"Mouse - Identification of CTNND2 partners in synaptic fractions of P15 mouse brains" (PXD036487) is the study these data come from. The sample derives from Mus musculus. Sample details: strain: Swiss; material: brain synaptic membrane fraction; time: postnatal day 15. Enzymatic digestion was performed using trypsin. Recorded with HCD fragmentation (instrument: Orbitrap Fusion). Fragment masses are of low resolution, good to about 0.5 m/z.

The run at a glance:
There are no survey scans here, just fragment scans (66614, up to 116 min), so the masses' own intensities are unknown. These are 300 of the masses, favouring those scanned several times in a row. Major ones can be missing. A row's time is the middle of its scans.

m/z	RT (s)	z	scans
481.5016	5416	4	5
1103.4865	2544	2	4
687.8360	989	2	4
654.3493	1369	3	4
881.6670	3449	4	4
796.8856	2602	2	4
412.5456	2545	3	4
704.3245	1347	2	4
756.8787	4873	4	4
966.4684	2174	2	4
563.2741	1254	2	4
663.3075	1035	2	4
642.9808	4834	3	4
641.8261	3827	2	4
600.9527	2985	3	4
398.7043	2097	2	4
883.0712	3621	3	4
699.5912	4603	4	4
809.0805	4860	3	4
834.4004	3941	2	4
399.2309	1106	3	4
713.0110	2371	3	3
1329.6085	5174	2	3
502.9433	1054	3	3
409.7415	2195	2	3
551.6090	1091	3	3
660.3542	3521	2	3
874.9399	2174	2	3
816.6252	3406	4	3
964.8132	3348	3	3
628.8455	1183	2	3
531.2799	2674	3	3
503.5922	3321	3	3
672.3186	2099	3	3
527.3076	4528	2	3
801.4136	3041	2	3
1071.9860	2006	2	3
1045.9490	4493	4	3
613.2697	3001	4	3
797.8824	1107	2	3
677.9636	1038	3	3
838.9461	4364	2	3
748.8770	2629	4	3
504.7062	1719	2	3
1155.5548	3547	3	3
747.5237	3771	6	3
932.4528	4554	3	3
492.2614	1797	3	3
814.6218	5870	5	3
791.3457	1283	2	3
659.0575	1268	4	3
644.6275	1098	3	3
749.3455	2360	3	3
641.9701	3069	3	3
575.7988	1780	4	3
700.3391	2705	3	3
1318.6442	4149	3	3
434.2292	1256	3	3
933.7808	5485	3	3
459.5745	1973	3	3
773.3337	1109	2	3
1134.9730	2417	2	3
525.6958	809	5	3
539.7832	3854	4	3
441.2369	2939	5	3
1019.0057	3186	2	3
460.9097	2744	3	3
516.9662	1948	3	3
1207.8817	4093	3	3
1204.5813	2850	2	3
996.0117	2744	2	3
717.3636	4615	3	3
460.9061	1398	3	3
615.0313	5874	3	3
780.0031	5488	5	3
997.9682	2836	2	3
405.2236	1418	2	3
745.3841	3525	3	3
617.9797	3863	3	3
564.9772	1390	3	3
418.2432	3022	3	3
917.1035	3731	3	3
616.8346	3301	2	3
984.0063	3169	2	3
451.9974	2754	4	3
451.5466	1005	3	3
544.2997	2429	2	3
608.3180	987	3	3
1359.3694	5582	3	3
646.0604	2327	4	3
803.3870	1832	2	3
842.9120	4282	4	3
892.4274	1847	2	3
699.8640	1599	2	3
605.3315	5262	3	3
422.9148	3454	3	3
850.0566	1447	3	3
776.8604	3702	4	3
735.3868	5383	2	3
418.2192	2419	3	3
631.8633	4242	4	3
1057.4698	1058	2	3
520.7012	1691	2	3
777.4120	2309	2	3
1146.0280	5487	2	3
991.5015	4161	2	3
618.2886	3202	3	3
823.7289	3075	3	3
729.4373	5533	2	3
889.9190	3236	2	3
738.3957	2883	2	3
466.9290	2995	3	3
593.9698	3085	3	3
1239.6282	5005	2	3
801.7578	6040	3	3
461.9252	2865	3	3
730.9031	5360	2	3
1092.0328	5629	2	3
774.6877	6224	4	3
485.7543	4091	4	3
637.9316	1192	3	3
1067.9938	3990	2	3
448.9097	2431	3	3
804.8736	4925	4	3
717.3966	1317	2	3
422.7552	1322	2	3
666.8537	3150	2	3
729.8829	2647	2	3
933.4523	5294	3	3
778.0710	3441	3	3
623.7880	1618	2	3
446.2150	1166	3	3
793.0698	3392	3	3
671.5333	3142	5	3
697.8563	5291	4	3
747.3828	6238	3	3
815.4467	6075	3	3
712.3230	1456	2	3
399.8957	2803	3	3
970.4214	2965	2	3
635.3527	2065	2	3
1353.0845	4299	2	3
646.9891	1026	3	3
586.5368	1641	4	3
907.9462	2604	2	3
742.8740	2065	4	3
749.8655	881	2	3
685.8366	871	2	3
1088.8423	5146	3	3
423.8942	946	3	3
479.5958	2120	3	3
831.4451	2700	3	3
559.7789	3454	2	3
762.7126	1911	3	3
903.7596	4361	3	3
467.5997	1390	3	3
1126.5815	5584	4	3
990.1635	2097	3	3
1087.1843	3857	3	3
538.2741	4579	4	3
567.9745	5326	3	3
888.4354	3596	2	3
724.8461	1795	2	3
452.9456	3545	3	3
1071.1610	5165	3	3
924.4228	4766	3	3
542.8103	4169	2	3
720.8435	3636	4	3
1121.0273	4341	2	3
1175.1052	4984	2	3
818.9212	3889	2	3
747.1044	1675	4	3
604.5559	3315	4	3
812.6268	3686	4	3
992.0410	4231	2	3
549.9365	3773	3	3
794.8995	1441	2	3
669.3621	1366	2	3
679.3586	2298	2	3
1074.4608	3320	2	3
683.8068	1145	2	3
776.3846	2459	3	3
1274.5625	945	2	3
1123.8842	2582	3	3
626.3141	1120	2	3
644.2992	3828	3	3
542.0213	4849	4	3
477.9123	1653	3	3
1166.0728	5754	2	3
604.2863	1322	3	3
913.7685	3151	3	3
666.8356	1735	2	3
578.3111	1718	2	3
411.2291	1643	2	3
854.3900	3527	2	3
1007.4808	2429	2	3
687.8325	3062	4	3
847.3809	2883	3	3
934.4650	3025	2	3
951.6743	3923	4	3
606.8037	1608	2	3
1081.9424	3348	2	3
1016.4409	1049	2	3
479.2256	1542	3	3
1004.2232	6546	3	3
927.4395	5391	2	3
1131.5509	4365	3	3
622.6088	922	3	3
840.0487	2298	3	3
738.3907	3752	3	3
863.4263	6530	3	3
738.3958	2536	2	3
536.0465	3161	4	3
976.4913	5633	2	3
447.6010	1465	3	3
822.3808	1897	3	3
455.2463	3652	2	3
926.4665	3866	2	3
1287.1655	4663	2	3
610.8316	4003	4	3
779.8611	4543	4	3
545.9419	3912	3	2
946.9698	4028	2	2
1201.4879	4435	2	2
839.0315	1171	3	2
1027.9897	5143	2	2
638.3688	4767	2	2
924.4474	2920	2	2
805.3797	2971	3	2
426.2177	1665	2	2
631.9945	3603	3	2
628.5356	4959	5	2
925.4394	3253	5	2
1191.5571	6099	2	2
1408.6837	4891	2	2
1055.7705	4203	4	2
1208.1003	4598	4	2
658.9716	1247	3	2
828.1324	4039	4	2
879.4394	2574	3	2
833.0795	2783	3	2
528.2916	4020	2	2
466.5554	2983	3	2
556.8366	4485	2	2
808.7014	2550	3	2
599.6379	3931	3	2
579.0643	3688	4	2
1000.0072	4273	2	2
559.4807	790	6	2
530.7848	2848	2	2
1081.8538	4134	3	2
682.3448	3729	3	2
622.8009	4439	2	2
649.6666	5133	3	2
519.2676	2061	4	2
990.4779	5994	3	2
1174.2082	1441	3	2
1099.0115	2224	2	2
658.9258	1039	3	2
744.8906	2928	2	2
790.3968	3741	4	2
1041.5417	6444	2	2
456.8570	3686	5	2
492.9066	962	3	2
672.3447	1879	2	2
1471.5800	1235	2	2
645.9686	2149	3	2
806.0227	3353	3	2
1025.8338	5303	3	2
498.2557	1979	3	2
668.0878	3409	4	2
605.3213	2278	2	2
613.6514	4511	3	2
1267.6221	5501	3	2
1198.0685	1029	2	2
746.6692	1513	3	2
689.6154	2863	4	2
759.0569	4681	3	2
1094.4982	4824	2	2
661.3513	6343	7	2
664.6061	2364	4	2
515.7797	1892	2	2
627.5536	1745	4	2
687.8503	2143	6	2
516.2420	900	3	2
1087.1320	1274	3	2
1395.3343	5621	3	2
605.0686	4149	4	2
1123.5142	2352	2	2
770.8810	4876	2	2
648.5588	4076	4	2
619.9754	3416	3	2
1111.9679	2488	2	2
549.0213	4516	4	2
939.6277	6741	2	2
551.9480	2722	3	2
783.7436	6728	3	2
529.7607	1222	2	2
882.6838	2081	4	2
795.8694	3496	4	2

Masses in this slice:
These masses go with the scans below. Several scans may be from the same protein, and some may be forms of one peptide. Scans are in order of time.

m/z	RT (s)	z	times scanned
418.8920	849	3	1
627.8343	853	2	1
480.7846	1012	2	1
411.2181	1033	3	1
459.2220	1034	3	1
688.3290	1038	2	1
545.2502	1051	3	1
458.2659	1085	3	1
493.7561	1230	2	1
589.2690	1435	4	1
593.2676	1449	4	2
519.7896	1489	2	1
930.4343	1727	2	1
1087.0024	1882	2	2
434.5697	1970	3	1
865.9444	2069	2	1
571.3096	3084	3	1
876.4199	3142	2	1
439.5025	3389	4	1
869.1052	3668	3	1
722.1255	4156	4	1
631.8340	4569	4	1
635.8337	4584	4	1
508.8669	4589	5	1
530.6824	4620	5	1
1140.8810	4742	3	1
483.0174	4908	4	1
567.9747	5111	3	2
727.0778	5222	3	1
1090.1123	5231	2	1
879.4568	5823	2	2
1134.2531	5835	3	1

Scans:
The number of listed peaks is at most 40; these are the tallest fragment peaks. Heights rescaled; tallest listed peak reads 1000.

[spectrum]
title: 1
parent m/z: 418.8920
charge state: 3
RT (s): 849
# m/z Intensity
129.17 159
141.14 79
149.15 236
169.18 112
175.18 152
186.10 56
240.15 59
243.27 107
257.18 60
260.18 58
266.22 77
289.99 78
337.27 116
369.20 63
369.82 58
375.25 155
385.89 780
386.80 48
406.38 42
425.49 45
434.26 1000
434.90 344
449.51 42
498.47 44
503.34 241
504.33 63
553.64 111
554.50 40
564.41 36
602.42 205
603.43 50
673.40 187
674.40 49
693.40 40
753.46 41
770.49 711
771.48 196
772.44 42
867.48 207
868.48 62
Top hit: MQGAPPAVKAER (99%)
Identified fragments:
m/z 434.26: y8^2
m/z 385.89: y7^2
m/z 770.49: y7
m/z 503.34: y4
m/z 867.48: y8
m/z 602.42: y5
m/z 771.48: y7 M+1
m/z 673.40: y6
m/z 375.25: y3
m/z 175.18: y1
m/z 337.27: y6^2
m/z 243.27: b5^2 or y4-18^2
m/z 504.33: y4 M+1
m/z 868.48: y8 M+1
m/z 260.18: b2
m/z 603.43: y5 M+1
m/z 674.40: y6 M+1
m/z 498.47: y10^2
m/z 753.46: y7-17

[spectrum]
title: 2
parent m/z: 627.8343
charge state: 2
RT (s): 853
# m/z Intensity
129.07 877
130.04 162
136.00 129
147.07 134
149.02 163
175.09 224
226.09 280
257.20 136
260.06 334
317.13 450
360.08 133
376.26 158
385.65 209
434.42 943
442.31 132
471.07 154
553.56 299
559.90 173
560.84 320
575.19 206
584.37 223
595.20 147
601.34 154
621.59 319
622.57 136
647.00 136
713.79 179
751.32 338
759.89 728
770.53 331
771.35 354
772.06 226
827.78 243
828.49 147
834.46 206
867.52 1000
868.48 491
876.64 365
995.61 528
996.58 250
Same neutral mass as scan 1, in a different charge state and at about the same time. The peaks in common include that scan's b2, y1, y7, y7^2, y8 and y8^2.
Top hit: MQGAPPAVKAER (90%)
Identified fragments:
m/z 867.52: y8
m/z 434.42: y8^2
m/z 995.61: y10
m/z 868.48: y8 M+1
m/z 317.13: b3
m/z 260.06: b2
m/z 770.53: y7
m/z 996.58: y10 M+1
m/z 175.09: y1
m/z 584.37: y5-18
m/z 385.65: y7^2
m/z 360.08: a4

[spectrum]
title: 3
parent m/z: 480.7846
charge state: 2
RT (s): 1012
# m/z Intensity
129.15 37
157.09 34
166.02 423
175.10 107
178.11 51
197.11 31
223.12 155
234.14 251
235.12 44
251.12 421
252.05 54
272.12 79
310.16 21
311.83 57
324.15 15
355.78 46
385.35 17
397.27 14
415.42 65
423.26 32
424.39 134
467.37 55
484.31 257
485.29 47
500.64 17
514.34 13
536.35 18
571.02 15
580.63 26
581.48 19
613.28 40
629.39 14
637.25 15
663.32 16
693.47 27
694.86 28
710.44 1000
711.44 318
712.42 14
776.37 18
Top hit: IHPEPVIR (99%)
Identified fragments:
m/z 710.44: y6
m/z 251.12: b2
m/z 711.44: y6 M+1
m/z 484.31: y4
m/z 234.14: b2-17 or y4-17^2
m/z 223.12: a2
m/z 424.39: y7^2
m/z 175.10: y1
m/z 467.37: y4-17
m/z 485.29: y4 M+1
m/z 355.78: y6^2
m/z 613.28: y5
m/z 157.09: y1-18
m/z 693.47: y6-17

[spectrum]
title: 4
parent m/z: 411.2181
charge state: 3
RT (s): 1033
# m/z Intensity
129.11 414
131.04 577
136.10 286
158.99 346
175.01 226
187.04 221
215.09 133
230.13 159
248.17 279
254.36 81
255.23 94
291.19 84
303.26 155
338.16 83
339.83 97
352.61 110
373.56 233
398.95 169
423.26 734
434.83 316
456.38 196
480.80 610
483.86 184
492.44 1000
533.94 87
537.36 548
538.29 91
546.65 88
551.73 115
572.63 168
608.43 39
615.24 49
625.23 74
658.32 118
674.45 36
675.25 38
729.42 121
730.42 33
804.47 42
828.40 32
Top hit: SALDVASEQRR (99%)
Identified fragments:
m/z 423.26: y7^2
m/z 480.80: y8^2
m/z 131.04: a2
m/z 537.36: y9^2
m/z 158.99: b2
m/z 373.56: y6^2
m/z 175.01: y1
m/z 572.63: y10^2
m/z 230.13: y3^2
m/z 658.32: y5-17
m/z 338.16: y5^2
m/z 675.25: y5
m/z 828.40: y7-17

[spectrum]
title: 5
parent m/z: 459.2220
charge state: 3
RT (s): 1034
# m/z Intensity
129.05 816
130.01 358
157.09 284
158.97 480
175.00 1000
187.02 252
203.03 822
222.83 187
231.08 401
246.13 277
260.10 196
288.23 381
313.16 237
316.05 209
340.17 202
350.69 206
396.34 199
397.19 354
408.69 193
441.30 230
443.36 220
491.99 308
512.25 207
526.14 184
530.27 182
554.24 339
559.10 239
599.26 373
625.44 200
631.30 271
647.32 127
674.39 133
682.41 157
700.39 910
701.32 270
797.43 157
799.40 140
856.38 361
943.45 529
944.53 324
Top hit: VCTESGVTSDHLK (99%)
Identified fragments:
m/z 175.00: a2
m/z 700.39: y6
m/z 203.03: b2
m/z 129.05: y1-18
m/z 943.45: y9
m/z 599.26: y5
m/z 856.38: y8
m/z 397.19: y3
m/z 944.53: y9 M+1
m/z 701.32: y6 M+1
m/z 559.10: b11^2 or b6-18
m/z 512.25: y4
m/z 350.69: y6^2
m/z 260.10: y2
m/z 799.40: y7

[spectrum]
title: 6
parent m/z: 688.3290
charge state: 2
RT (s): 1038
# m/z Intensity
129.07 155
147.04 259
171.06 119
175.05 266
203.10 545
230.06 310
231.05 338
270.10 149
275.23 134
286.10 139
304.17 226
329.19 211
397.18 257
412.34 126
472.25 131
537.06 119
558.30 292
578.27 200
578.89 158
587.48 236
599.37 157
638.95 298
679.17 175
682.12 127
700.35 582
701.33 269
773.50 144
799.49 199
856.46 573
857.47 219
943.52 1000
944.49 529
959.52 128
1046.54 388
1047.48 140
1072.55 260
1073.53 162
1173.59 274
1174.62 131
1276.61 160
Same neutral mass as scan 5, at another charge and at about the same time. Shared peaks include that scan's b2, y3, y5, y6, y7, y8 and y9.
Top hit: VCTESGVTSDHLK (99%)
Identified fragments:
m/z 943.52: y9
m/z 700.35: y6
m/z 856.46: y8
m/z 203.10: b2
m/z 944.49: y9 M+1
m/z 638.95: y12^2
m/z 1173.59: y11
m/z 701.33: y6 M+1
m/z 175.05: a2
m/z 1072.55: y10
m/z 147.04: y1
m/z 397.18: y3
m/z 587.48: y11^2
m/z 304.17: b3
m/z 857.47: y8 M+1
m/z 578.27: y11-18^2
m/z 799.49: y7
m/z 679.17: p-18^2
m/z 1073.53: y10 M+1
m/z 1276.61: y12
m/z 599.37: y5
m/z 129.07: y1-18
m/z 286.10: b3-18
m/z 472.25: y9^2
m/z 1174.62: y11 M+1
m/z 537.06: y10^2

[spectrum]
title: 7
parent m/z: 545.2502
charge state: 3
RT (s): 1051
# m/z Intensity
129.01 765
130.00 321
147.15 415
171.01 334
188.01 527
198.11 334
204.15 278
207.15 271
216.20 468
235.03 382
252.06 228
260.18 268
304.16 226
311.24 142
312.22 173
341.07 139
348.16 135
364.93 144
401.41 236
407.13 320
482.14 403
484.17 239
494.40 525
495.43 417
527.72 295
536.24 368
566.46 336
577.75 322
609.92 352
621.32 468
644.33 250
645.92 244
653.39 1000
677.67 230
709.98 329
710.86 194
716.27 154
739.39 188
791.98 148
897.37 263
Top hit: NTLSSFSSAHM[+15.9949]GGHGK (99%)
Identified fragments:
m/z 653.39: y13^2
m/z 188.01: a2
m/z 216.20: b2
m/z 147.15: y1
m/z 609.92: y12^2
m/z 566.46: y11^2
m/z 198.11: b2-18
m/z 709.98: y14^2
m/z 407.13: y12^3
m/z 204.15: y2
m/z 897.37: y9
m/z 644.33: y13-18^2
m/z 739.39: y7
m/z 312.22: b3-17
m/z 716.27: b14^2
m/z 311.24: b3-18
m/z 341.07: y3

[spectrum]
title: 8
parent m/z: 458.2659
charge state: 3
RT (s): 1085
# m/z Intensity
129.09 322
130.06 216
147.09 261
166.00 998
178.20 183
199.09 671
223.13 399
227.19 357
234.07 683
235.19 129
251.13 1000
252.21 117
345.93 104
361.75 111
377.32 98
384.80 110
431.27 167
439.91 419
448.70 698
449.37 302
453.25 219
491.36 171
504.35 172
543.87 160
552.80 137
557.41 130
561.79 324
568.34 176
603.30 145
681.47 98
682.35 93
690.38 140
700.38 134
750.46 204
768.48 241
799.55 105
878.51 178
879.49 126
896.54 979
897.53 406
Compared with scan 3, the neutral mass is about 412.22 Da heavier. Recurring here: scan 3's b2. Moved by the same mass, divided by the ion's charge: scan 3's y4 to 896.54 (y7 here), y6^2 to 561.79 (y9^2 here).
Top hit: IHPEPVIRFHK (99%)
Identified fragments:
m/z 251.13: b2
m/z 896.54: y7
m/z 448.70: y7^2
m/z 897.53: y7 M+1
m/z 223.13: a2
m/z 561.79: y9^2
m/z 129.09: y1-18
m/z 147.09: y1
m/z 768.48: b7-18
m/z 504.35: y8-18^2
m/z 431.27: y3
m/z 700.38: y5
m/z 384.80: b7-18^2
m/z 799.55: y6

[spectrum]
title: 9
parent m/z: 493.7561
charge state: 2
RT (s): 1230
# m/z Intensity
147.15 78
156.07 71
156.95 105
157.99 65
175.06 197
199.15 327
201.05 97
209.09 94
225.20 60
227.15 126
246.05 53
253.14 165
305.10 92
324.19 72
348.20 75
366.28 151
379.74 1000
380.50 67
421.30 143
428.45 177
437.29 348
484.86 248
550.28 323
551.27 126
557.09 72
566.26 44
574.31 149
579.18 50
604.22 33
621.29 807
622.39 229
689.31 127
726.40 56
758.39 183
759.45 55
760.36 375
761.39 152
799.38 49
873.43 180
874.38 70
Top hit: LDHAEVFR (99%)
Identified fragments:
m/z 379.74: y6^2
m/z 621.29: y5
m/z 437.29: b4 or y7^2
m/z 550.28: y4
m/z 484.86: p-18^2
m/z 622.39: y5 M+1
m/z 175.06: y1
m/z 758.39: y6
m/z 873.43: y7
m/z 428.45: y7-18^2
m/z 366.28: b3
m/z 421.30: y3
m/z 551.27: y4 M+1
m/z 201.05: a2
m/z 305.10: y2-17
m/z 348.20: b3-18
m/z 874.38: y7 M+1
m/z 759.45: y6 M+1
m/z 566.26: b5
m/z 604.22: y5-17

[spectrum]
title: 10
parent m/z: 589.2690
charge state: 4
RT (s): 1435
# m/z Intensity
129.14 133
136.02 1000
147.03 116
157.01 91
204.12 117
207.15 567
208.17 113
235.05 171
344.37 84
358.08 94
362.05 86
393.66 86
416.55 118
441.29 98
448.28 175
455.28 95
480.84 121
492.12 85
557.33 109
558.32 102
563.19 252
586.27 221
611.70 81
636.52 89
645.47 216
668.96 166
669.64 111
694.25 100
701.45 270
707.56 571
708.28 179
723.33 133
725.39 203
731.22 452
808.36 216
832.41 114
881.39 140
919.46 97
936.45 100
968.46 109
Top hit: YADSSGRNTLSSFSSAHMGGHGK (99%)
Identified fragments:
m/z 136.02: Imm-Y
m/z 707.56: y21^3
m/z 207.15: a2
m/z 731.22: y22^3
m/z 563.19: b6-18
m/z 586.27: y6
m/z 645.47: y13^2
m/z 235.05: b2
m/z 881.39: y9
m/z 129.14: y1-18
m/z 723.33: y7
m/z 204.12: y2
m/z 147.03: y1
m/z 968.46: y10
m/z 441.29: y9^2
m/z 455.28: y5

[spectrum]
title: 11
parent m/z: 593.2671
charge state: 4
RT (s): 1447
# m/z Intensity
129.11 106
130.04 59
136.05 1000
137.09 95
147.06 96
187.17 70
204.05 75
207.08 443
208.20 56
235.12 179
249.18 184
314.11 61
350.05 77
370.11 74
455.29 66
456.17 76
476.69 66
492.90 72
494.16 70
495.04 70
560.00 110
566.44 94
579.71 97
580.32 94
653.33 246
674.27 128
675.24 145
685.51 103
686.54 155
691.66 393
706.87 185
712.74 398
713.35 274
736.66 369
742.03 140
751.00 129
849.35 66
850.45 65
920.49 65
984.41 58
Compared with scan 10, this peptide measures about 15.99 Da heavier. Shared peaks include that scan's b2, y1, y2 and y5. Shifted by that mass, divided by the ion's charge: that scan's y10 to 984.41, y13^2 to 653.33, y21^3 to 712.74, y22^3 to 736.66.
Top hit: YADSSGRNTLSSFSSAHM[+15.9949]GGHGK (99%)
Identified fragments:
m/z 136.05: Imm-Y
m/z 207.08: a2
m/z 712.74: y21^3
m/z 736.66: y22^3
m/z 653.33: y13^2
m/z 235.12: b2
m/z 742.03: b22^3
m/z 674.27: y20^3
m/z 129.11: y1-18
m/z 147.06: y1
m/z 566.44: y11^2
m/z 350.05: b3
m/z 204.05: y2
m/z 370.11: y7^2
m/z 492.90: y10^2
m/z 187.17: y2-17
m/z 455.29: y5
m/z 476.69: b9^2
m/z 984.41: y10

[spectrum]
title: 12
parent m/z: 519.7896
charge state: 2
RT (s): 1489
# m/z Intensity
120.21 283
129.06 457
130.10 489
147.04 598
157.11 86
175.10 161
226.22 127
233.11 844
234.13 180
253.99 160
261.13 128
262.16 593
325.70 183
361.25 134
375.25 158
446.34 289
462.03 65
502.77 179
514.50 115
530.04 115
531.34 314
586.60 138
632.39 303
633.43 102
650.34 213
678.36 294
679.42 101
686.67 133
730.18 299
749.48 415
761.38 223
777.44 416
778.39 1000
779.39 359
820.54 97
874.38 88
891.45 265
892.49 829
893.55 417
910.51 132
Top hit: FINRFVDK (99%)
Identified fragments:
m/z 778.39: y6
m/z 233.11: a2
m/z 892.49: b7
m/z 147.04: y1
m/z 262.16: y2
m/z 130.10: y1-17
m/z 129.06: y1-18
m/z 893.55: b7 M+1
m/z 777.44: b6
m/z 779.39: y6 M+1
m/z 531.34: b4
m/z 678.36: b5
m/z 446.34: y7^2
m/z 891.45: y7
m/z 761.38: y6-17
m/z 650.34: a5
m/z 375.25: b3
m/z 361.25: y3
m/z 261.13: b2
m/z 679.42: b5 M+1
m/z 874.38: b7-18 or y7-17

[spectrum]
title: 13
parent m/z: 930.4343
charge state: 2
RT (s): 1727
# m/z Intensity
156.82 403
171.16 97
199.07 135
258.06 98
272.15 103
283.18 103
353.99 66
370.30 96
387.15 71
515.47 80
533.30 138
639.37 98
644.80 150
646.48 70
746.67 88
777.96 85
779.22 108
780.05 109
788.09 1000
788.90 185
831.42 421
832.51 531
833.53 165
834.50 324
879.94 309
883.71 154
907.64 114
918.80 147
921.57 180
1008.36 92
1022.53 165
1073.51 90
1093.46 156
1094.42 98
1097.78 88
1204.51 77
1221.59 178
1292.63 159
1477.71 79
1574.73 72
Top hit: TPSPGQAQADSSSLEQEK (99%)
Identified fragments:
m/z 788.09: y15^2
m/z 831.42: y16^2
m/z 879.94: y17^2
m/z 921.57: p-18^2
m/z 1221.59: y11
m/z 1022.53: y9
m/z 1292.63: y12
m/z 1093.46: y10
m/z 533.30: y4
m/z 199.07: b2
m/z 907.64: y8
m/z 639.37: b7
m/z 1094.42: y10 M+1
m/z 258.06: a3 or y2-18
m/z 171.16: a2
m/z 515.47: y4-18
m/z 1477.71: y14
m/z 1204.51: y11-17
m/z 1574.73: y15
m/z 387.15: y3-17
m/z 646.48: y5

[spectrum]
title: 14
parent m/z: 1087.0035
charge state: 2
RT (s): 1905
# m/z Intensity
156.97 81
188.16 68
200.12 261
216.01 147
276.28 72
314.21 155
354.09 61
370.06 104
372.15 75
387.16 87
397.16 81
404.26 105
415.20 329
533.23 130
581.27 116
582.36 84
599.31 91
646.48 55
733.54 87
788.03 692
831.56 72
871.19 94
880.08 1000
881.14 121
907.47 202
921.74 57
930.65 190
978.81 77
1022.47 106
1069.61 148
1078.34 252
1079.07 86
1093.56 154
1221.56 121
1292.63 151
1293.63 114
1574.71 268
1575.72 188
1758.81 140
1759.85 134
Relative to scan 13, this peptide measures about 313.14 Da heavier. Shared peaks include that scan's y9, y10, y11, y12, y15, y15^2, y16^2 and y17^2.
Top hit: AQNTPSPGQAQADSSSLEQEK (99%)
Identified fragments:
m/z 880.08: y17^2
m/z 788.03: y15^2
m/z 415.20: b4
m/z 1574.71: y15
m/z 200.12: b2
m/z 1078.34: p-18^2
m/z 907.47: y8
m/z 930.65: y18^2
m/z 1575.72: y15 M+1
m/z 314.21: b3
m/z 1093.56: y10
m/z 1292.63: y12
m/z 1758.81: y17
m/z 1759.85: y17 M+1
m/z 533.23: y4
m/z 1221.56: y11
m/z 581.27: b6-18
m/z 1293.63: y12 M+1
m/z 1022.47: y9
m/z 404.26: y3
m/z 599.31: b6
m/z 733.54: y6
m/z 387.16: a4 or y3-17
m/z 397.16: b4-18
m/z 276.28: y2
m/z 831.56: y16^2
m/z 921.74: y18-18^2
m/z 646.48: y5

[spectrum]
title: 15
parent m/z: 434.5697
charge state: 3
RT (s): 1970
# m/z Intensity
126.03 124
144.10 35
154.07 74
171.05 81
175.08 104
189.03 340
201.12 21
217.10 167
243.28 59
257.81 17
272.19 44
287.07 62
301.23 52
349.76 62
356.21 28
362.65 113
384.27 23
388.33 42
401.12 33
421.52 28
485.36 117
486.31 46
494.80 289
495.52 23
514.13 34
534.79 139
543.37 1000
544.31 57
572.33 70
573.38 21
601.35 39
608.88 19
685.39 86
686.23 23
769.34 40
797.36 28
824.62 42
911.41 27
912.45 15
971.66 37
Top hit: SEPFRISPVNR (99%)
Identified fragments:
m/z 543.37: y9^2
m/z 189.03: a2
m/z 494.80: y8^2
m/z 217.10: b2
m/z 534.79: y9-17^2 or y9-18^2
m/z 485.36: y4
m/z 362.65: y9^3
m/z 175.08: y1
m/z 685.39: y6
m/z 572.33: y5
m/z 243.28: y4^2
m/z 486.31: y4 M+1
m/z 272.19: y2-17
m/z 388.33: y3
m/z 421.52: y7^2
m/z 686.23: y6 M+1
m/z 573.38: y5 M+1

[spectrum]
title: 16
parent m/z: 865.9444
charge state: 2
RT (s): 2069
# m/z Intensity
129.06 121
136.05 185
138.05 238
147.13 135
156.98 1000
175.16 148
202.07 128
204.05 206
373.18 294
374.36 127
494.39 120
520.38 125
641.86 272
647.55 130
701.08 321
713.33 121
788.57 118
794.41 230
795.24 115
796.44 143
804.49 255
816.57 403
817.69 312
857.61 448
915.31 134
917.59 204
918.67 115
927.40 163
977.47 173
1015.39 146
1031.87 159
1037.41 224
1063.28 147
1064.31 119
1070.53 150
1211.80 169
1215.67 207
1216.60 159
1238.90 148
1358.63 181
Top hit: GSGEGQGQILQRFPEK (99%)
Identified fragments:
m/z 701.08: y12^2 or b8
m/z 373.18: y3
m/z 804.49: y6
m/z 1037.41: b11-18
m/z 1215.67: y10
m/z 917.59: y7
m/z 1358.63: b13
m/z 1211.80: b12
m/z 927.40: b10
m/z 1216.60: y10 M+1
m/z 796.44: b9-18
m/z 147.13: y1
m/z 202.07: b3
m/z 520.38: y4
m/z 129.06: y1-18
m/z 918.67: y7 M+1

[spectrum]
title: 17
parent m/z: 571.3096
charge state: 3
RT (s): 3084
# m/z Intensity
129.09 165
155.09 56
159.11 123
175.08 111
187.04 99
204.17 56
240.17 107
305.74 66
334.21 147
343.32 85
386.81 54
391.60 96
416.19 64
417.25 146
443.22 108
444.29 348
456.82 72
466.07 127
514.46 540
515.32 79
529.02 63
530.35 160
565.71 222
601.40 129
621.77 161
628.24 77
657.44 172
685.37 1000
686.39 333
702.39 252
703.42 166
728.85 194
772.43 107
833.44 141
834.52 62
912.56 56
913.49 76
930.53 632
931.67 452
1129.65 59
Top hit: RSTVPSGPPMTAILER (99%)
Identified fragments:
m/z 685.37: b7
m/z 930.53: y8
m/z 514.46: y9^2
m/z 931.67: y8 M+1
m/z 444.29: b4
m/z 686.39: b7 M+1
m/z 702.39: y6
m/z 565.71: p-18^3
m/z 657.44: a7
m/z 129.09: a1
m/z 530.35: y4
m/z 334.21: b7-18^2
m/z 417.25: y3
m/z 833.44: y7
m/z 601.40: y5
m/z 466.07: y8^2
m/z 175.08: y1
m/z 391.60: b8^2
m/z 343.32: b7^2
m/z 628.24: b6
m/z 913.49: y8-17
m/z 456.82: y8-18^2
m/z 416.19: a4
m/z 834.52: y7 M+1
m/z 912.56: y8-18

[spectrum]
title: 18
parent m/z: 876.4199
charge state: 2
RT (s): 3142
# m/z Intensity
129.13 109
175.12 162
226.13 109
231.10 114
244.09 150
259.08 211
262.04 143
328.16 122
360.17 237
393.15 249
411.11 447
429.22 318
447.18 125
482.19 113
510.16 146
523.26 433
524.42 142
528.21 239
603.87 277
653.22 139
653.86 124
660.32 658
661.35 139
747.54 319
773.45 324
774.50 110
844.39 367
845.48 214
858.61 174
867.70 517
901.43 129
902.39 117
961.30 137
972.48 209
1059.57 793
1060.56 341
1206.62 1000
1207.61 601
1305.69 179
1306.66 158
Top hit: EESTVFSQAIHYANR (99%)
Identified fragments:
m/z 1206.62: y10
m/z 1059.57: y9
m/z 660.32: y5
m/z 1207.61: y10 M+1
m/z 867.70: p-18^2
m/z 523.26: y4
m/z 844.39: y7
m/z 1060.56: y9 M+1
m/z 773.45: y6
m/z 747.54: y13^2
m/z 429.22: b4-18
m/z 603.87: y10^2
m/z 528.21: b5-18
m/z 360.17: y3
m/z 845.48: y7 M+1
m/z 259.08: b2
m/z 972.48: y8
m/z 1305.69: y11
m/z 175.12: y1
m/z 1306.66: y11 M+1
m/z 524.42: y4 M+1
m/z 661.35: y5 M+1
m/z 653.22: y11^2
m/z 447.18: b4
m/z 328.16: b3-18
m/z 231.10: a2
m/z 774.50: y6 M+1

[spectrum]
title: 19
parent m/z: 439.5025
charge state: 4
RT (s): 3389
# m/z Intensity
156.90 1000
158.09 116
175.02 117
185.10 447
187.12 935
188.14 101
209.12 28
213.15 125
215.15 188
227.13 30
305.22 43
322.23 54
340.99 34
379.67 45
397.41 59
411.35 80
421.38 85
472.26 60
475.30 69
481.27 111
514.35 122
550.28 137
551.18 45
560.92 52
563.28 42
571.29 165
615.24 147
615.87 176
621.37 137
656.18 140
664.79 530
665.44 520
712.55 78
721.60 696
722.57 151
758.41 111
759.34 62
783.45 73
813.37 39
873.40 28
Relative to scan 9, the neutral mass is about 768.48 Da heavier. Recurring here: that scan's y1, y3, y4, y5, y6, y6^2 and y7.
Top hit: TLVLVSRLDHAEVFR (99%)
Identified fragments:
m/z 187.12: a2
m/z 721.60: y12^2
m/z 664.79: y11^2
m/z 215.15: b2
m/z 615.24: y10^2
m/z 621.37: y5
m/z 550.28: y4
m/z 514.35: y13^3
m/z 175.02: y1
m/z 481.27: y12^3
m/z 758.41: y6
m/z 421.38: y3
m/z 712.55: y12-18^2
m/z 759.34: y6 M+1
m/z 322.23: y2
m/z 551.18: y4 M+1
m/z 379.67: y6^2
m/z 305.22: y2-17
m/z 873.40: y7

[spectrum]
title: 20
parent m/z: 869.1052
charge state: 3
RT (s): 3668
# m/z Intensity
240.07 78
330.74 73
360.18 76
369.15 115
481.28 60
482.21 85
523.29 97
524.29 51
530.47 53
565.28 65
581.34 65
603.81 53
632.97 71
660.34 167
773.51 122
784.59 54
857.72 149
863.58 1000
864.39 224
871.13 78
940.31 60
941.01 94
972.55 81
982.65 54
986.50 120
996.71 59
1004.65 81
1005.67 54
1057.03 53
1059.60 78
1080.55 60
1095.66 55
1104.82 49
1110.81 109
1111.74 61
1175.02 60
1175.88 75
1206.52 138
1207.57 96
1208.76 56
Against scan 18, this peptide measures about 853.47 Da heavier. The peaks in common include that scan's y3, y4, y5, y6, y8, y9, y10 and y10^2.
Top hit: QQELVQKEESTVFSQAIHYANR (99%)
Identified fragments:
m/z 660.34: y5
m/z 1206.52: y10
m/z 773.51: y6
m/z 369.15: b3-17
m/z 1110.81: y19^2
m/z 523.29: y4
m/z 1207.57: y10 M+1
m/z 482.21: b4-17
m/z 972.55: y8
m/z 1004.65: y17^2
m/z 240.07: b2-17
m/z 1059.60: y9
m/z 360.18: y3
m/z 330.74: y5^2
m/z 581.34: b5-17
m/z 1175.02: y20^2
m/z 481.28: b4-18
m/z 530.47: y9^2
m/z 603.81: y10^2

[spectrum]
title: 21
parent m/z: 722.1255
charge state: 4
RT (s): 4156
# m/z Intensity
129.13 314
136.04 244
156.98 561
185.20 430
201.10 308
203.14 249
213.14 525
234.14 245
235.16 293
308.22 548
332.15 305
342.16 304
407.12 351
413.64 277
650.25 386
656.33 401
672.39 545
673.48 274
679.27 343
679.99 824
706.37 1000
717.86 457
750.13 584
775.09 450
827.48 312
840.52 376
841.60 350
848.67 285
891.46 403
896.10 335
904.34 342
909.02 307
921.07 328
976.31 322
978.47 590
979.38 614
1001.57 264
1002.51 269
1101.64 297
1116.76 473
Top hit: GLHVM[+15.9949]VPDIVQMHIETLEAVHRESK with an M+1 precursor (98%)
Identified fragments:
m/z 706.37: y12^2
m/z 978.47: b9
m/z 308.22: b3
m/z 1116.76: y19^2
m/z 775.09: y13^2
m/z 656.33: y5
m/z 840.52: y14^2
m/z 407.12: b4
m/z 904.34: y15^2
m/z 129.13: y1-18
m/z 909.02: b16^2
m/z 413.64: y7^2
m/z 1001.57: y17-18^2
m/z 234.14: y2

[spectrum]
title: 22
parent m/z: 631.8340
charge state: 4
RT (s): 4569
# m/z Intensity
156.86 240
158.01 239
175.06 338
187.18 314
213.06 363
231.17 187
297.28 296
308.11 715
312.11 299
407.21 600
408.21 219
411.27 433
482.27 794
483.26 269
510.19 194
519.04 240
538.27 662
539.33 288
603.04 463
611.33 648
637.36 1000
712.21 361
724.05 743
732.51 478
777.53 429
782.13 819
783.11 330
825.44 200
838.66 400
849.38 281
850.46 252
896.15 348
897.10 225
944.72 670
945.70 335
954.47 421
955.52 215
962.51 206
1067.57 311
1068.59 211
Top hit: GLHVMVPDIVQMHIETLEAVHR (99%)
Identified fragments:
m/z 637.36: b6
m/z 782.13: y13^2
m/z 482.27: y4
m/z 308.11: b3
m/z 944.72: y16^2
m/z 538.27: b5
m/z 611.33: y5
m/z 407.21: b4
m/z 732.51: y12^2
m/z 603.04: y10^2
m/z 411.27: y3
m/z 954.47: y8
m/z 838.66: y14^2
m/z 896.15: y15^2
m/z 175.06: y1
m/z 1067.57: y9
m/z 312.11: y2
m/z 539.33: b5 M+1
m/z 849.38: b8
m/z 483.26: y4 M+1
m/z 156.86: y2^2
m/z 408.21: b4 M+1
m/z 955.52: y8 M+1
m/z 1068.59: y9 M+1
m/z 962.51: b9
m/z 825.44: y7
m/z 510.19: a5

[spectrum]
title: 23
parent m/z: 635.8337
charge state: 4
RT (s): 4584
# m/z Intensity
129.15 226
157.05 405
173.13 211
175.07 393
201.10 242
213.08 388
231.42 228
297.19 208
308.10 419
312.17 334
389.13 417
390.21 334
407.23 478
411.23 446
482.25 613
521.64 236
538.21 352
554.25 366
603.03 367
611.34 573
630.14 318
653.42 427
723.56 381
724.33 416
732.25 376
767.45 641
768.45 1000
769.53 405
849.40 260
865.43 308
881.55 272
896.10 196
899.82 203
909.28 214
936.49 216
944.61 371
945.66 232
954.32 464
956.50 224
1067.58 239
Relative to scan 22, this peptide measures about 16.00 Da heavier. Shared peaks include scan 22's y2, y3, y4, y5, y9, y12^2, y15^2 and y16^2. Shifted by that mass: that scan's b5 to 554.25, b6 to 653.42, b8 to 865.43.
Top hit: GLHVM[+15.9949]VPDIVQMHIETLEAVHR (98%)
Identified fragments:
m/z 482.25: y4
m/z 611.34: y5
m/z 407.23: b4
m/z 411.23: y3
m/z 653.42: b6
m/z 308.10: b3
m/z 724.33: y6
m/z 157.05: y1-18
m/z 175.07: y1
m/z 732.25: y12^2
m/z 944.61: y16^2
m/z 603.03: y10^2 or b11^2
m/z 554.25: b5
m/z 312.17: y2
m/z 630.14: y16^3
m/z 865.43: b8
m/z 849.40: b15-18^2
m/z 1067.58: y9
m/z 521.64: y13^3
m/z 956.50: b17-18^2
m/z 936.49: y8-18
m/z 909.28: b16^2
m/z 899.82: b16-18^2
m/z 896.10: y15^2

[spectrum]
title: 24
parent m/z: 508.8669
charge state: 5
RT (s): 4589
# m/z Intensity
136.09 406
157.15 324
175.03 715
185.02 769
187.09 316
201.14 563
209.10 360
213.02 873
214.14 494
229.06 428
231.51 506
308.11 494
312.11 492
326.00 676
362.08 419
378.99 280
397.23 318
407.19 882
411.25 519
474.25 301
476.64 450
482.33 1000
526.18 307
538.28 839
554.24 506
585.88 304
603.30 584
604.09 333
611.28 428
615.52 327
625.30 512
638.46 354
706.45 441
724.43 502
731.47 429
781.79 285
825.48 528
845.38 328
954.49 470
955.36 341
The same neutral mass as scan 23, at another charge and at about the same time. Recurring here: that scan's b4, b5, y1, y2, y3, y4, y5 and y6.
Top hit: GLHVM[+15.9949]VPDIVQMHIETLEAVHR (70%) or GLHVMVPDIVQM[+15.9949]HIETLEAVHR (30%)
Identified fragments (best match):
m/z 482.33: y4
m/z 407.19: b4
m/z 175.03: y1
m/z 603.30: b11^2
m/z 825.48: y7
m/z 411.25: y3
m/z 554.24: b5
m/z 724.43: y6
m/z 308.11: b3
m/z 312.11: y2
m/z 954.49: y8
m/z 611.28: y5
m/z 955.36: y8 M+1
m/z 781.79: y13^2

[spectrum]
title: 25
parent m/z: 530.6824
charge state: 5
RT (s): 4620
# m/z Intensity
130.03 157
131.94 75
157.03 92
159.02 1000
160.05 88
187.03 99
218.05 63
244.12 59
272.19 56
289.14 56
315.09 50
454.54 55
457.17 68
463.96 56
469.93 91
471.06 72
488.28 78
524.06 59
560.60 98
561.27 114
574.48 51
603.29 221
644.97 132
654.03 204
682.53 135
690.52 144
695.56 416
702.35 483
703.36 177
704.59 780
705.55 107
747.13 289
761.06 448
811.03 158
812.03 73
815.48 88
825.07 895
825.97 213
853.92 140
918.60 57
Top hit: THRPFPRLDEGTIQWIVDQAAAK (99%)
Identified fragments:
m/z 159.02: Imm-W
m/z 825.07: b14^2
m/z 704.59: b12^2
m/z 702.35: y7
m/z 761.06: b13^2
m/z 695.56: b12-18^2
m/z 603.29: y6
m/z 654.03: b11^2
m/z 703.36: y7 M+1
m/z 130.03: y1-17
m/z 644.97: b11-18^2
m/z 561.27: b9^2
m/z 469.93: b12^3
m/z 815.48: y8
m/z 488.28: y5
m/z 218.05: y2
m/z 289.14: y3
m/z 272.19: y3-17

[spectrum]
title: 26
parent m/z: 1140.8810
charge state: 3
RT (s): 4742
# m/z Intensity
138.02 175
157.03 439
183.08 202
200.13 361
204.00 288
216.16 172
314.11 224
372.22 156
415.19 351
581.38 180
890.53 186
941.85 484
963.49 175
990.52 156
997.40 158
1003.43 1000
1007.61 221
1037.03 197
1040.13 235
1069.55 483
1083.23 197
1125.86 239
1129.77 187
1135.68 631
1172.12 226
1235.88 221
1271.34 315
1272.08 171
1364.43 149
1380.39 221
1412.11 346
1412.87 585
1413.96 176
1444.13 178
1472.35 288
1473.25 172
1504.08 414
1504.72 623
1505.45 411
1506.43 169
Against scan 14, the neutral mass is about 1247.63 Da heavier. The peaks in common include scan 14's b2, b3 and b4. Shifted by that mass, divided by the ion's charge: scan 14's y15^2 to 1412.11 (y26^2 here), y17^2 to 1504.08 (y28^2 here).
Top hit: AQNTPSPGQAQADSSSLEQEKYLQAVVSSM[+15.9949]PR (60%)
Identified fragments:
m/z 1135.68: y20^2
m/z 941.85: y26^3
m/z 157.03: y1-18
m/z 1504.08: y28^2
m/z 200.13: b2
m/z 415.19: b4
m/z 1412.11: y26^2
m/z 314.11: b3
m/z 183.08: b2-17
m/z 581.38: b6-18
m/z 990.52: y9

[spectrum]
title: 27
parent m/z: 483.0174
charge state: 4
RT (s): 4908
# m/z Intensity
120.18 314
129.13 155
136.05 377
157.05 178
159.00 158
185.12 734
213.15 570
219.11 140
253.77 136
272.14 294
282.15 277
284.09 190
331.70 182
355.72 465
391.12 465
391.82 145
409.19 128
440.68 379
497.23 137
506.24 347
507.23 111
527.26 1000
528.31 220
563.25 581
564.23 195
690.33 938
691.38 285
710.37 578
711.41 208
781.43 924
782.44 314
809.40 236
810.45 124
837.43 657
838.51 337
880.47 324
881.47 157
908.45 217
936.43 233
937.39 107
Top hit: ARLADYFVLVAFGPHPR (99%)
Identified fragments:
m/z 527.26: b5
m/z 690.33: b6
m/z 781.43: y7
m/z 837.43: b7
m/z 563.25: y5
m/z 710.37: y6
m/z 391.12: y3-18 or y7^2
m/z 355.72: y6^2
m/z 440.68: y8^2
m/z 136.05: Imm-Y
m/z 506.24: y4
m/z 838.51: b7 M+1
m/z 880.47: y8
m/z 120.18: Imm-F
m/z 782.44: y7 M+1
m/z 272.14: y2
m/z 691.38: b6 M+1
m/z 282.15: y5^2
m/z 809.40: a7
m/z 936.43: b8
m/z 528.31: b5 M+1
m/z 711.41: y6 M+1
m/z 564.23: y5 M+1
m/z 157.05: y1-18
m/z 881.47: y8 M+1
m/z 497.23: y9^2
m/z 253.77: y4^2
m/z 409.19: y3
m/z 507.23: y4 M+1
m/z 937.39: b8 M+1

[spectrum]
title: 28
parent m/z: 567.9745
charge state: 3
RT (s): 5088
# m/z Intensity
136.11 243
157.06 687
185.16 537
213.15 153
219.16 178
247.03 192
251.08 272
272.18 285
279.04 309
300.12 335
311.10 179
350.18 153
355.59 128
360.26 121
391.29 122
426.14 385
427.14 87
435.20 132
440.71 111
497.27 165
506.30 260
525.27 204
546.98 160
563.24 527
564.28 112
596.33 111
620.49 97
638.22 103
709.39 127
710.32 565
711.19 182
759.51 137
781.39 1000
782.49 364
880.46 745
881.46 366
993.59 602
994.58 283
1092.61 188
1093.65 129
Compared with scan 27, this peptide measures about 227.14 Da lighter. Shared peaks include that scan's y2, y4, y5, y6, y7, y8 and y8^2. Moved by the same mass: that scan's b5 to 300.12 (b3 here), b8 to 709.39 (b6 here).
Top hit: LADYFVLVAFGPHPR (99%)
Identified fragments:
m/z 781.39: y7
m/z 880.46: y8
m/z 157.06: y1-18 or a2
m/z 993.59: y9
m/z 710.32: y6
m/z 185.16: b2
m/z 563.24: y5
m/z 881.46: y8 M+1
m/z 782.49: y7 M+1
m/z 300.12: b3
m/z 272.18: y2
m/z 994.58: y9 M+1
m/z 506.30: y4
m/z 136.11: Imm-Y
m/z 1092.61: y10
m/z 711.19: y6 M+1
m/z 497.27: y9^2 or b9^2
m/z 546.98: y10^2
m/z 759.51: y13^2
m/z 435.20: a4
m/z 1093.65: y10 M+1
m/z 355.59: y6^2 or b6^2
m/z 709.39: b6
m/z 391.29: y7^2 or y3-18
m/z 564.28: y5 M+1
m/z 440.71: y8^2
m/z 620.49: y11^2

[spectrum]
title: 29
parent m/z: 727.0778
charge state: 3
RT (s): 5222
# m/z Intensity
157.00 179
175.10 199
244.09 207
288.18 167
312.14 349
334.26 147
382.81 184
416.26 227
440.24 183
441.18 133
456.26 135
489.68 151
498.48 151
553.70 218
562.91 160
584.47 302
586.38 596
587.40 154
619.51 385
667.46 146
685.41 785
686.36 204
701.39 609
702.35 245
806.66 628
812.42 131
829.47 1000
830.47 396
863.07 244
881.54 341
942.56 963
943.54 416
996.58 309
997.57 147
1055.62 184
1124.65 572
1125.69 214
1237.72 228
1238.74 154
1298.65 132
Top hit: RISVQTPVDQLLQDGLQLR (99%)
Identified fragments:
m/z 829.47: y7
m/z 942.56: y8
m/z 685.41: b6
m/z 701.39: y6
m/z 586.38: y5
m/z 1124.65: b10
m/z 943.54: y8 M+1
m/z 830.47: y7 M+1
m/z 619.51: b11^2
m/z 881.54: b8
m/z 996.58: b9
m/z 584.47: b5
m/z 702.35: y6 M+1
m/z 1237.72: b11
m/z 416.26: y3
m/z 1125.69: b10 M+1
m/z 686.36: b6 M+1
m/z 175.10: y1
m/z 1055.62: y9
m/z 288.18: y2
m/z 562.91: b10^2
m/z 587.40: y5 M+1
m/z 1238.74: b11 M+1
m/z 997.57: b9 M+1
m/z 456.26: b4
m/z 1298.65: y11
m/z 812.42: y7-17

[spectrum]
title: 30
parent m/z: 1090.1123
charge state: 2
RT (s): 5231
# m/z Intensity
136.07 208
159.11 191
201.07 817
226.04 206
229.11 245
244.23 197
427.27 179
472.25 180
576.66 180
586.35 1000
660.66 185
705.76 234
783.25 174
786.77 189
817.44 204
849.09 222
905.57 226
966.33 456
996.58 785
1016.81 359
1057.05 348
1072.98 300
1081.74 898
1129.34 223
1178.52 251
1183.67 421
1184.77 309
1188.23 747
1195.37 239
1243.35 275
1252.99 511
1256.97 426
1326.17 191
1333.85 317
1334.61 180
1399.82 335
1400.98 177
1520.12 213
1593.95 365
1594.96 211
Top hit: RISVQTPVDQLLQDGLQLR (60%)
Identified fragments:
m/z 586.35: y5
m/z 996.58: b9
m/z 1183.67: y10
m/z 1593.95: b14
m/z 1333.85: b12-17
m/z 1184.77: y10 M+1
m/z 1594.96: b14 M+1

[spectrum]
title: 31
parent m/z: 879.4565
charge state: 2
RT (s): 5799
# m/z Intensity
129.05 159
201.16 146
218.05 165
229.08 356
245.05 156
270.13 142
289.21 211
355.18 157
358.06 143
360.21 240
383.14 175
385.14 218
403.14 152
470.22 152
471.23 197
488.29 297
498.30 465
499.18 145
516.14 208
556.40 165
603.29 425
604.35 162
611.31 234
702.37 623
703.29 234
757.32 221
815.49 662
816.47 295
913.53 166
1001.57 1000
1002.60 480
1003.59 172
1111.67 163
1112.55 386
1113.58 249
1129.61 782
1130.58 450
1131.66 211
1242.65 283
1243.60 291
Against scan 25, this peptide measures about 891.48 Da lighter. The peaks in common include scan 25's y2, y3, y5, y6, y7 and y8.
Top hit: LDEGTIQWIVDQAAAK (99%)
Identified fragments:
m/z 1001.57: y9
m/z 1129.61: y10
m/z 815.49: y8
m/z 702.37: y7
m/z 1002.60: y9 M+1
m/z 498.30: b5-18
m/z 1130.58: y10 M+1
m/z 603.29: y6
m/z 1112.55: y10-17
m/z 229.08: b2
m/z 488.29: y5
m/z 816.47: y8 M+1
m/z 1242.65: y11
m/z 1113.58: y10-17 M+1
m/z 360.21: y4
m/z 703.29: y7 M+1
m/z 611.31: b6-18
m/z 757.32: b7
m/z 289.21: y3
m/z 516.14: b5
m/z 471.23: y5-17
m/z 556.40: y10-18^2
m/z 218.05: y2
m/z 1111.67: y10-18
m/z 604.35: y6 M+1
m/z 129.05: y1-18
m/z 470.22: y5-18
m/z 201.16: a2 or y2-17
m/z 499.18: b5-18 M+1
m/z 358.06: b3

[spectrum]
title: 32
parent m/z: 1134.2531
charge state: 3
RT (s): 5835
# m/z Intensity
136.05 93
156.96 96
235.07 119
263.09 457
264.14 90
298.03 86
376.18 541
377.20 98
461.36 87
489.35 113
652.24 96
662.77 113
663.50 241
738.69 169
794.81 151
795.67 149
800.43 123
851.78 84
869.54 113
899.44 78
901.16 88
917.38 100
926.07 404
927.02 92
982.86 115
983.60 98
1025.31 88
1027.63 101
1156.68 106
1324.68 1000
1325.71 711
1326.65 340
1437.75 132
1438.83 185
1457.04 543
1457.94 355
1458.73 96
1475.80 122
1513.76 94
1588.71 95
Top hit: VYLLPD[-18.0106]GREEGVGGSGGGPALLPAEGAVFLTTYR (15%) or VYLLPDGRE[-18.0106]EGVGGSGGGPALLPAEGAVFLTTYR (5%) or VYLLPDGREEGVGGS[-18.0106]GGGPALLPAEGAVFLTTYR (5%) or VYLLPDGREE[-18.0106]GVGGSGGGPALLPAEGAVFLTTYR (5%)
Identified fragments (best match):
m/z 1324.68: y12
m/z 1325.71: y12 M+1
m/z 1457.04: y30^2
m/z 376.18: b3
m/z 263.09: b2
m/z 926.07: b20^2
m/z 1437.75: y13
m/z 800.43: y6
m/z 235.07: a2
m/z 982.86: b21^2
m/z 662.77: y12^2
m/z 489.35: b4
m/z 1156.68: y10
m/z 1027.63: y9
m/z 377.20: b3 M+1
m/z 1513.76: y31^2
m/z 136.05: Imm-Y
m/z 461.36: a4
m/z 899.44: y7

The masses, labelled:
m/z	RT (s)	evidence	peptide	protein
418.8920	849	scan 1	MQGAPPAVKAER	Sbf1
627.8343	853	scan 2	MQGAPPAVKAER	Sbf1
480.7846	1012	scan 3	IHPEPVIR	Sbf1
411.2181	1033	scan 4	SALDVASEQRR	Sbf1
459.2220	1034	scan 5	VCTESGVTSDHLK	Sbf1
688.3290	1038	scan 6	VCTESGVTSDHLK	Sbf1
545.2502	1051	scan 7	NTLSSFSSAHM[+15.9949]GGHGK	Sbf1
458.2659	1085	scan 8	IHPEPVIRFHK	Sbf1
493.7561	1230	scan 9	LDHAEVFR	Sbf1
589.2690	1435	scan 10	YADSSGRNTLSSFSSAHMGGHGK	Sbf1
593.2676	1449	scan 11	YADSSGRNTLSSFSSAHM[+15.9949]GGHGK	Sbf1
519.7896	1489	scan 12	FINRFVDK	Sbf1
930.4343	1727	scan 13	TPSPGQAQADSSSLEQEK	Sbf1
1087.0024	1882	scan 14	AQNTPSPGQAQADSSSLEQEK	Sbf1
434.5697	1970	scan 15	SEPFRISPVNR	Sbf1
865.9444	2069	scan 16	GSGEGQGQILQRFPEK	Sbf1
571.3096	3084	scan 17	RSTVPSGPPMTAILER	Sbf1
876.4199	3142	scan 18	EESTVFSQAIHYANR	Sbf1
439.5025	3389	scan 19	TLVLVSRLDHAEVFR	Sbf1
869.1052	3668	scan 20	QQELVQKEESTVFSQAIHYANR	Sbf1
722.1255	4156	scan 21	GLHVM[+15.9949]VPDIVQMHIETLEAVHRESK with an M+1 precursor	Sbf1
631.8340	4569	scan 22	GLHVMVPDIVQMHIETLEAVHR	Sbf1
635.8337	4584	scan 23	GLHVM[+15.9949]VPDIVQMHIETLEAVHR	Sbf1
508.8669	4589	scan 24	GLHVM[+15.9949]VPDIVQMHIETLEAVHR (site uncertain)	Sbf1
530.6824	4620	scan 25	THRPFPRLDEGTIQWIVDQAAAK	Sbf1
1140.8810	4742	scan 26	AQNTPSPGQAQADSSSLEQEKYLQAVVSSM[+15.9949]PR (uncertain)	Sbf1, if the peptide is right
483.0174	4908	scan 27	ARLADYFVLVAFGPHPR	Sbf1
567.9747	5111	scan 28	LADYFVLVAFGPHPR	Sbf1
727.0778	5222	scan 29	RISVQTPVDQLLQDGLQLR	Sbf1
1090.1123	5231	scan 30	RISVQTPVDQLLQDGLQLR (uncertain)	Sbf1, if the peptide is right
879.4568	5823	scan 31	LDEGTIQWIVDQAAAK	Sbf1
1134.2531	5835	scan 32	VYLLPD[-18.0106]GREEGVGGSGGGPALLPAEGAVFLTTYR (only a guess)	Sbf1, if the peptide is right

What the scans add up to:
- Scans 1, 2, 3, 4, 5, 6, 7, 8, 9, 10, 11, 12, 13, 14, 15, 16, 17, 18, 19, 20, 21, 22, 23, 24, 25, 27, 28, 29 and 31: 24 peptides of Myotubularin-related protein 5 (Sbf1, Q6ZPE2). These scans cover residues 2-34, 132-146, 391-401, 501-551, 722-732, 742-763, 829-874, 966-984, 1147-1157, 1223-1243 and 1255-1277 of its 1867 residues. Scans 26, 30 and 32 may belong here too.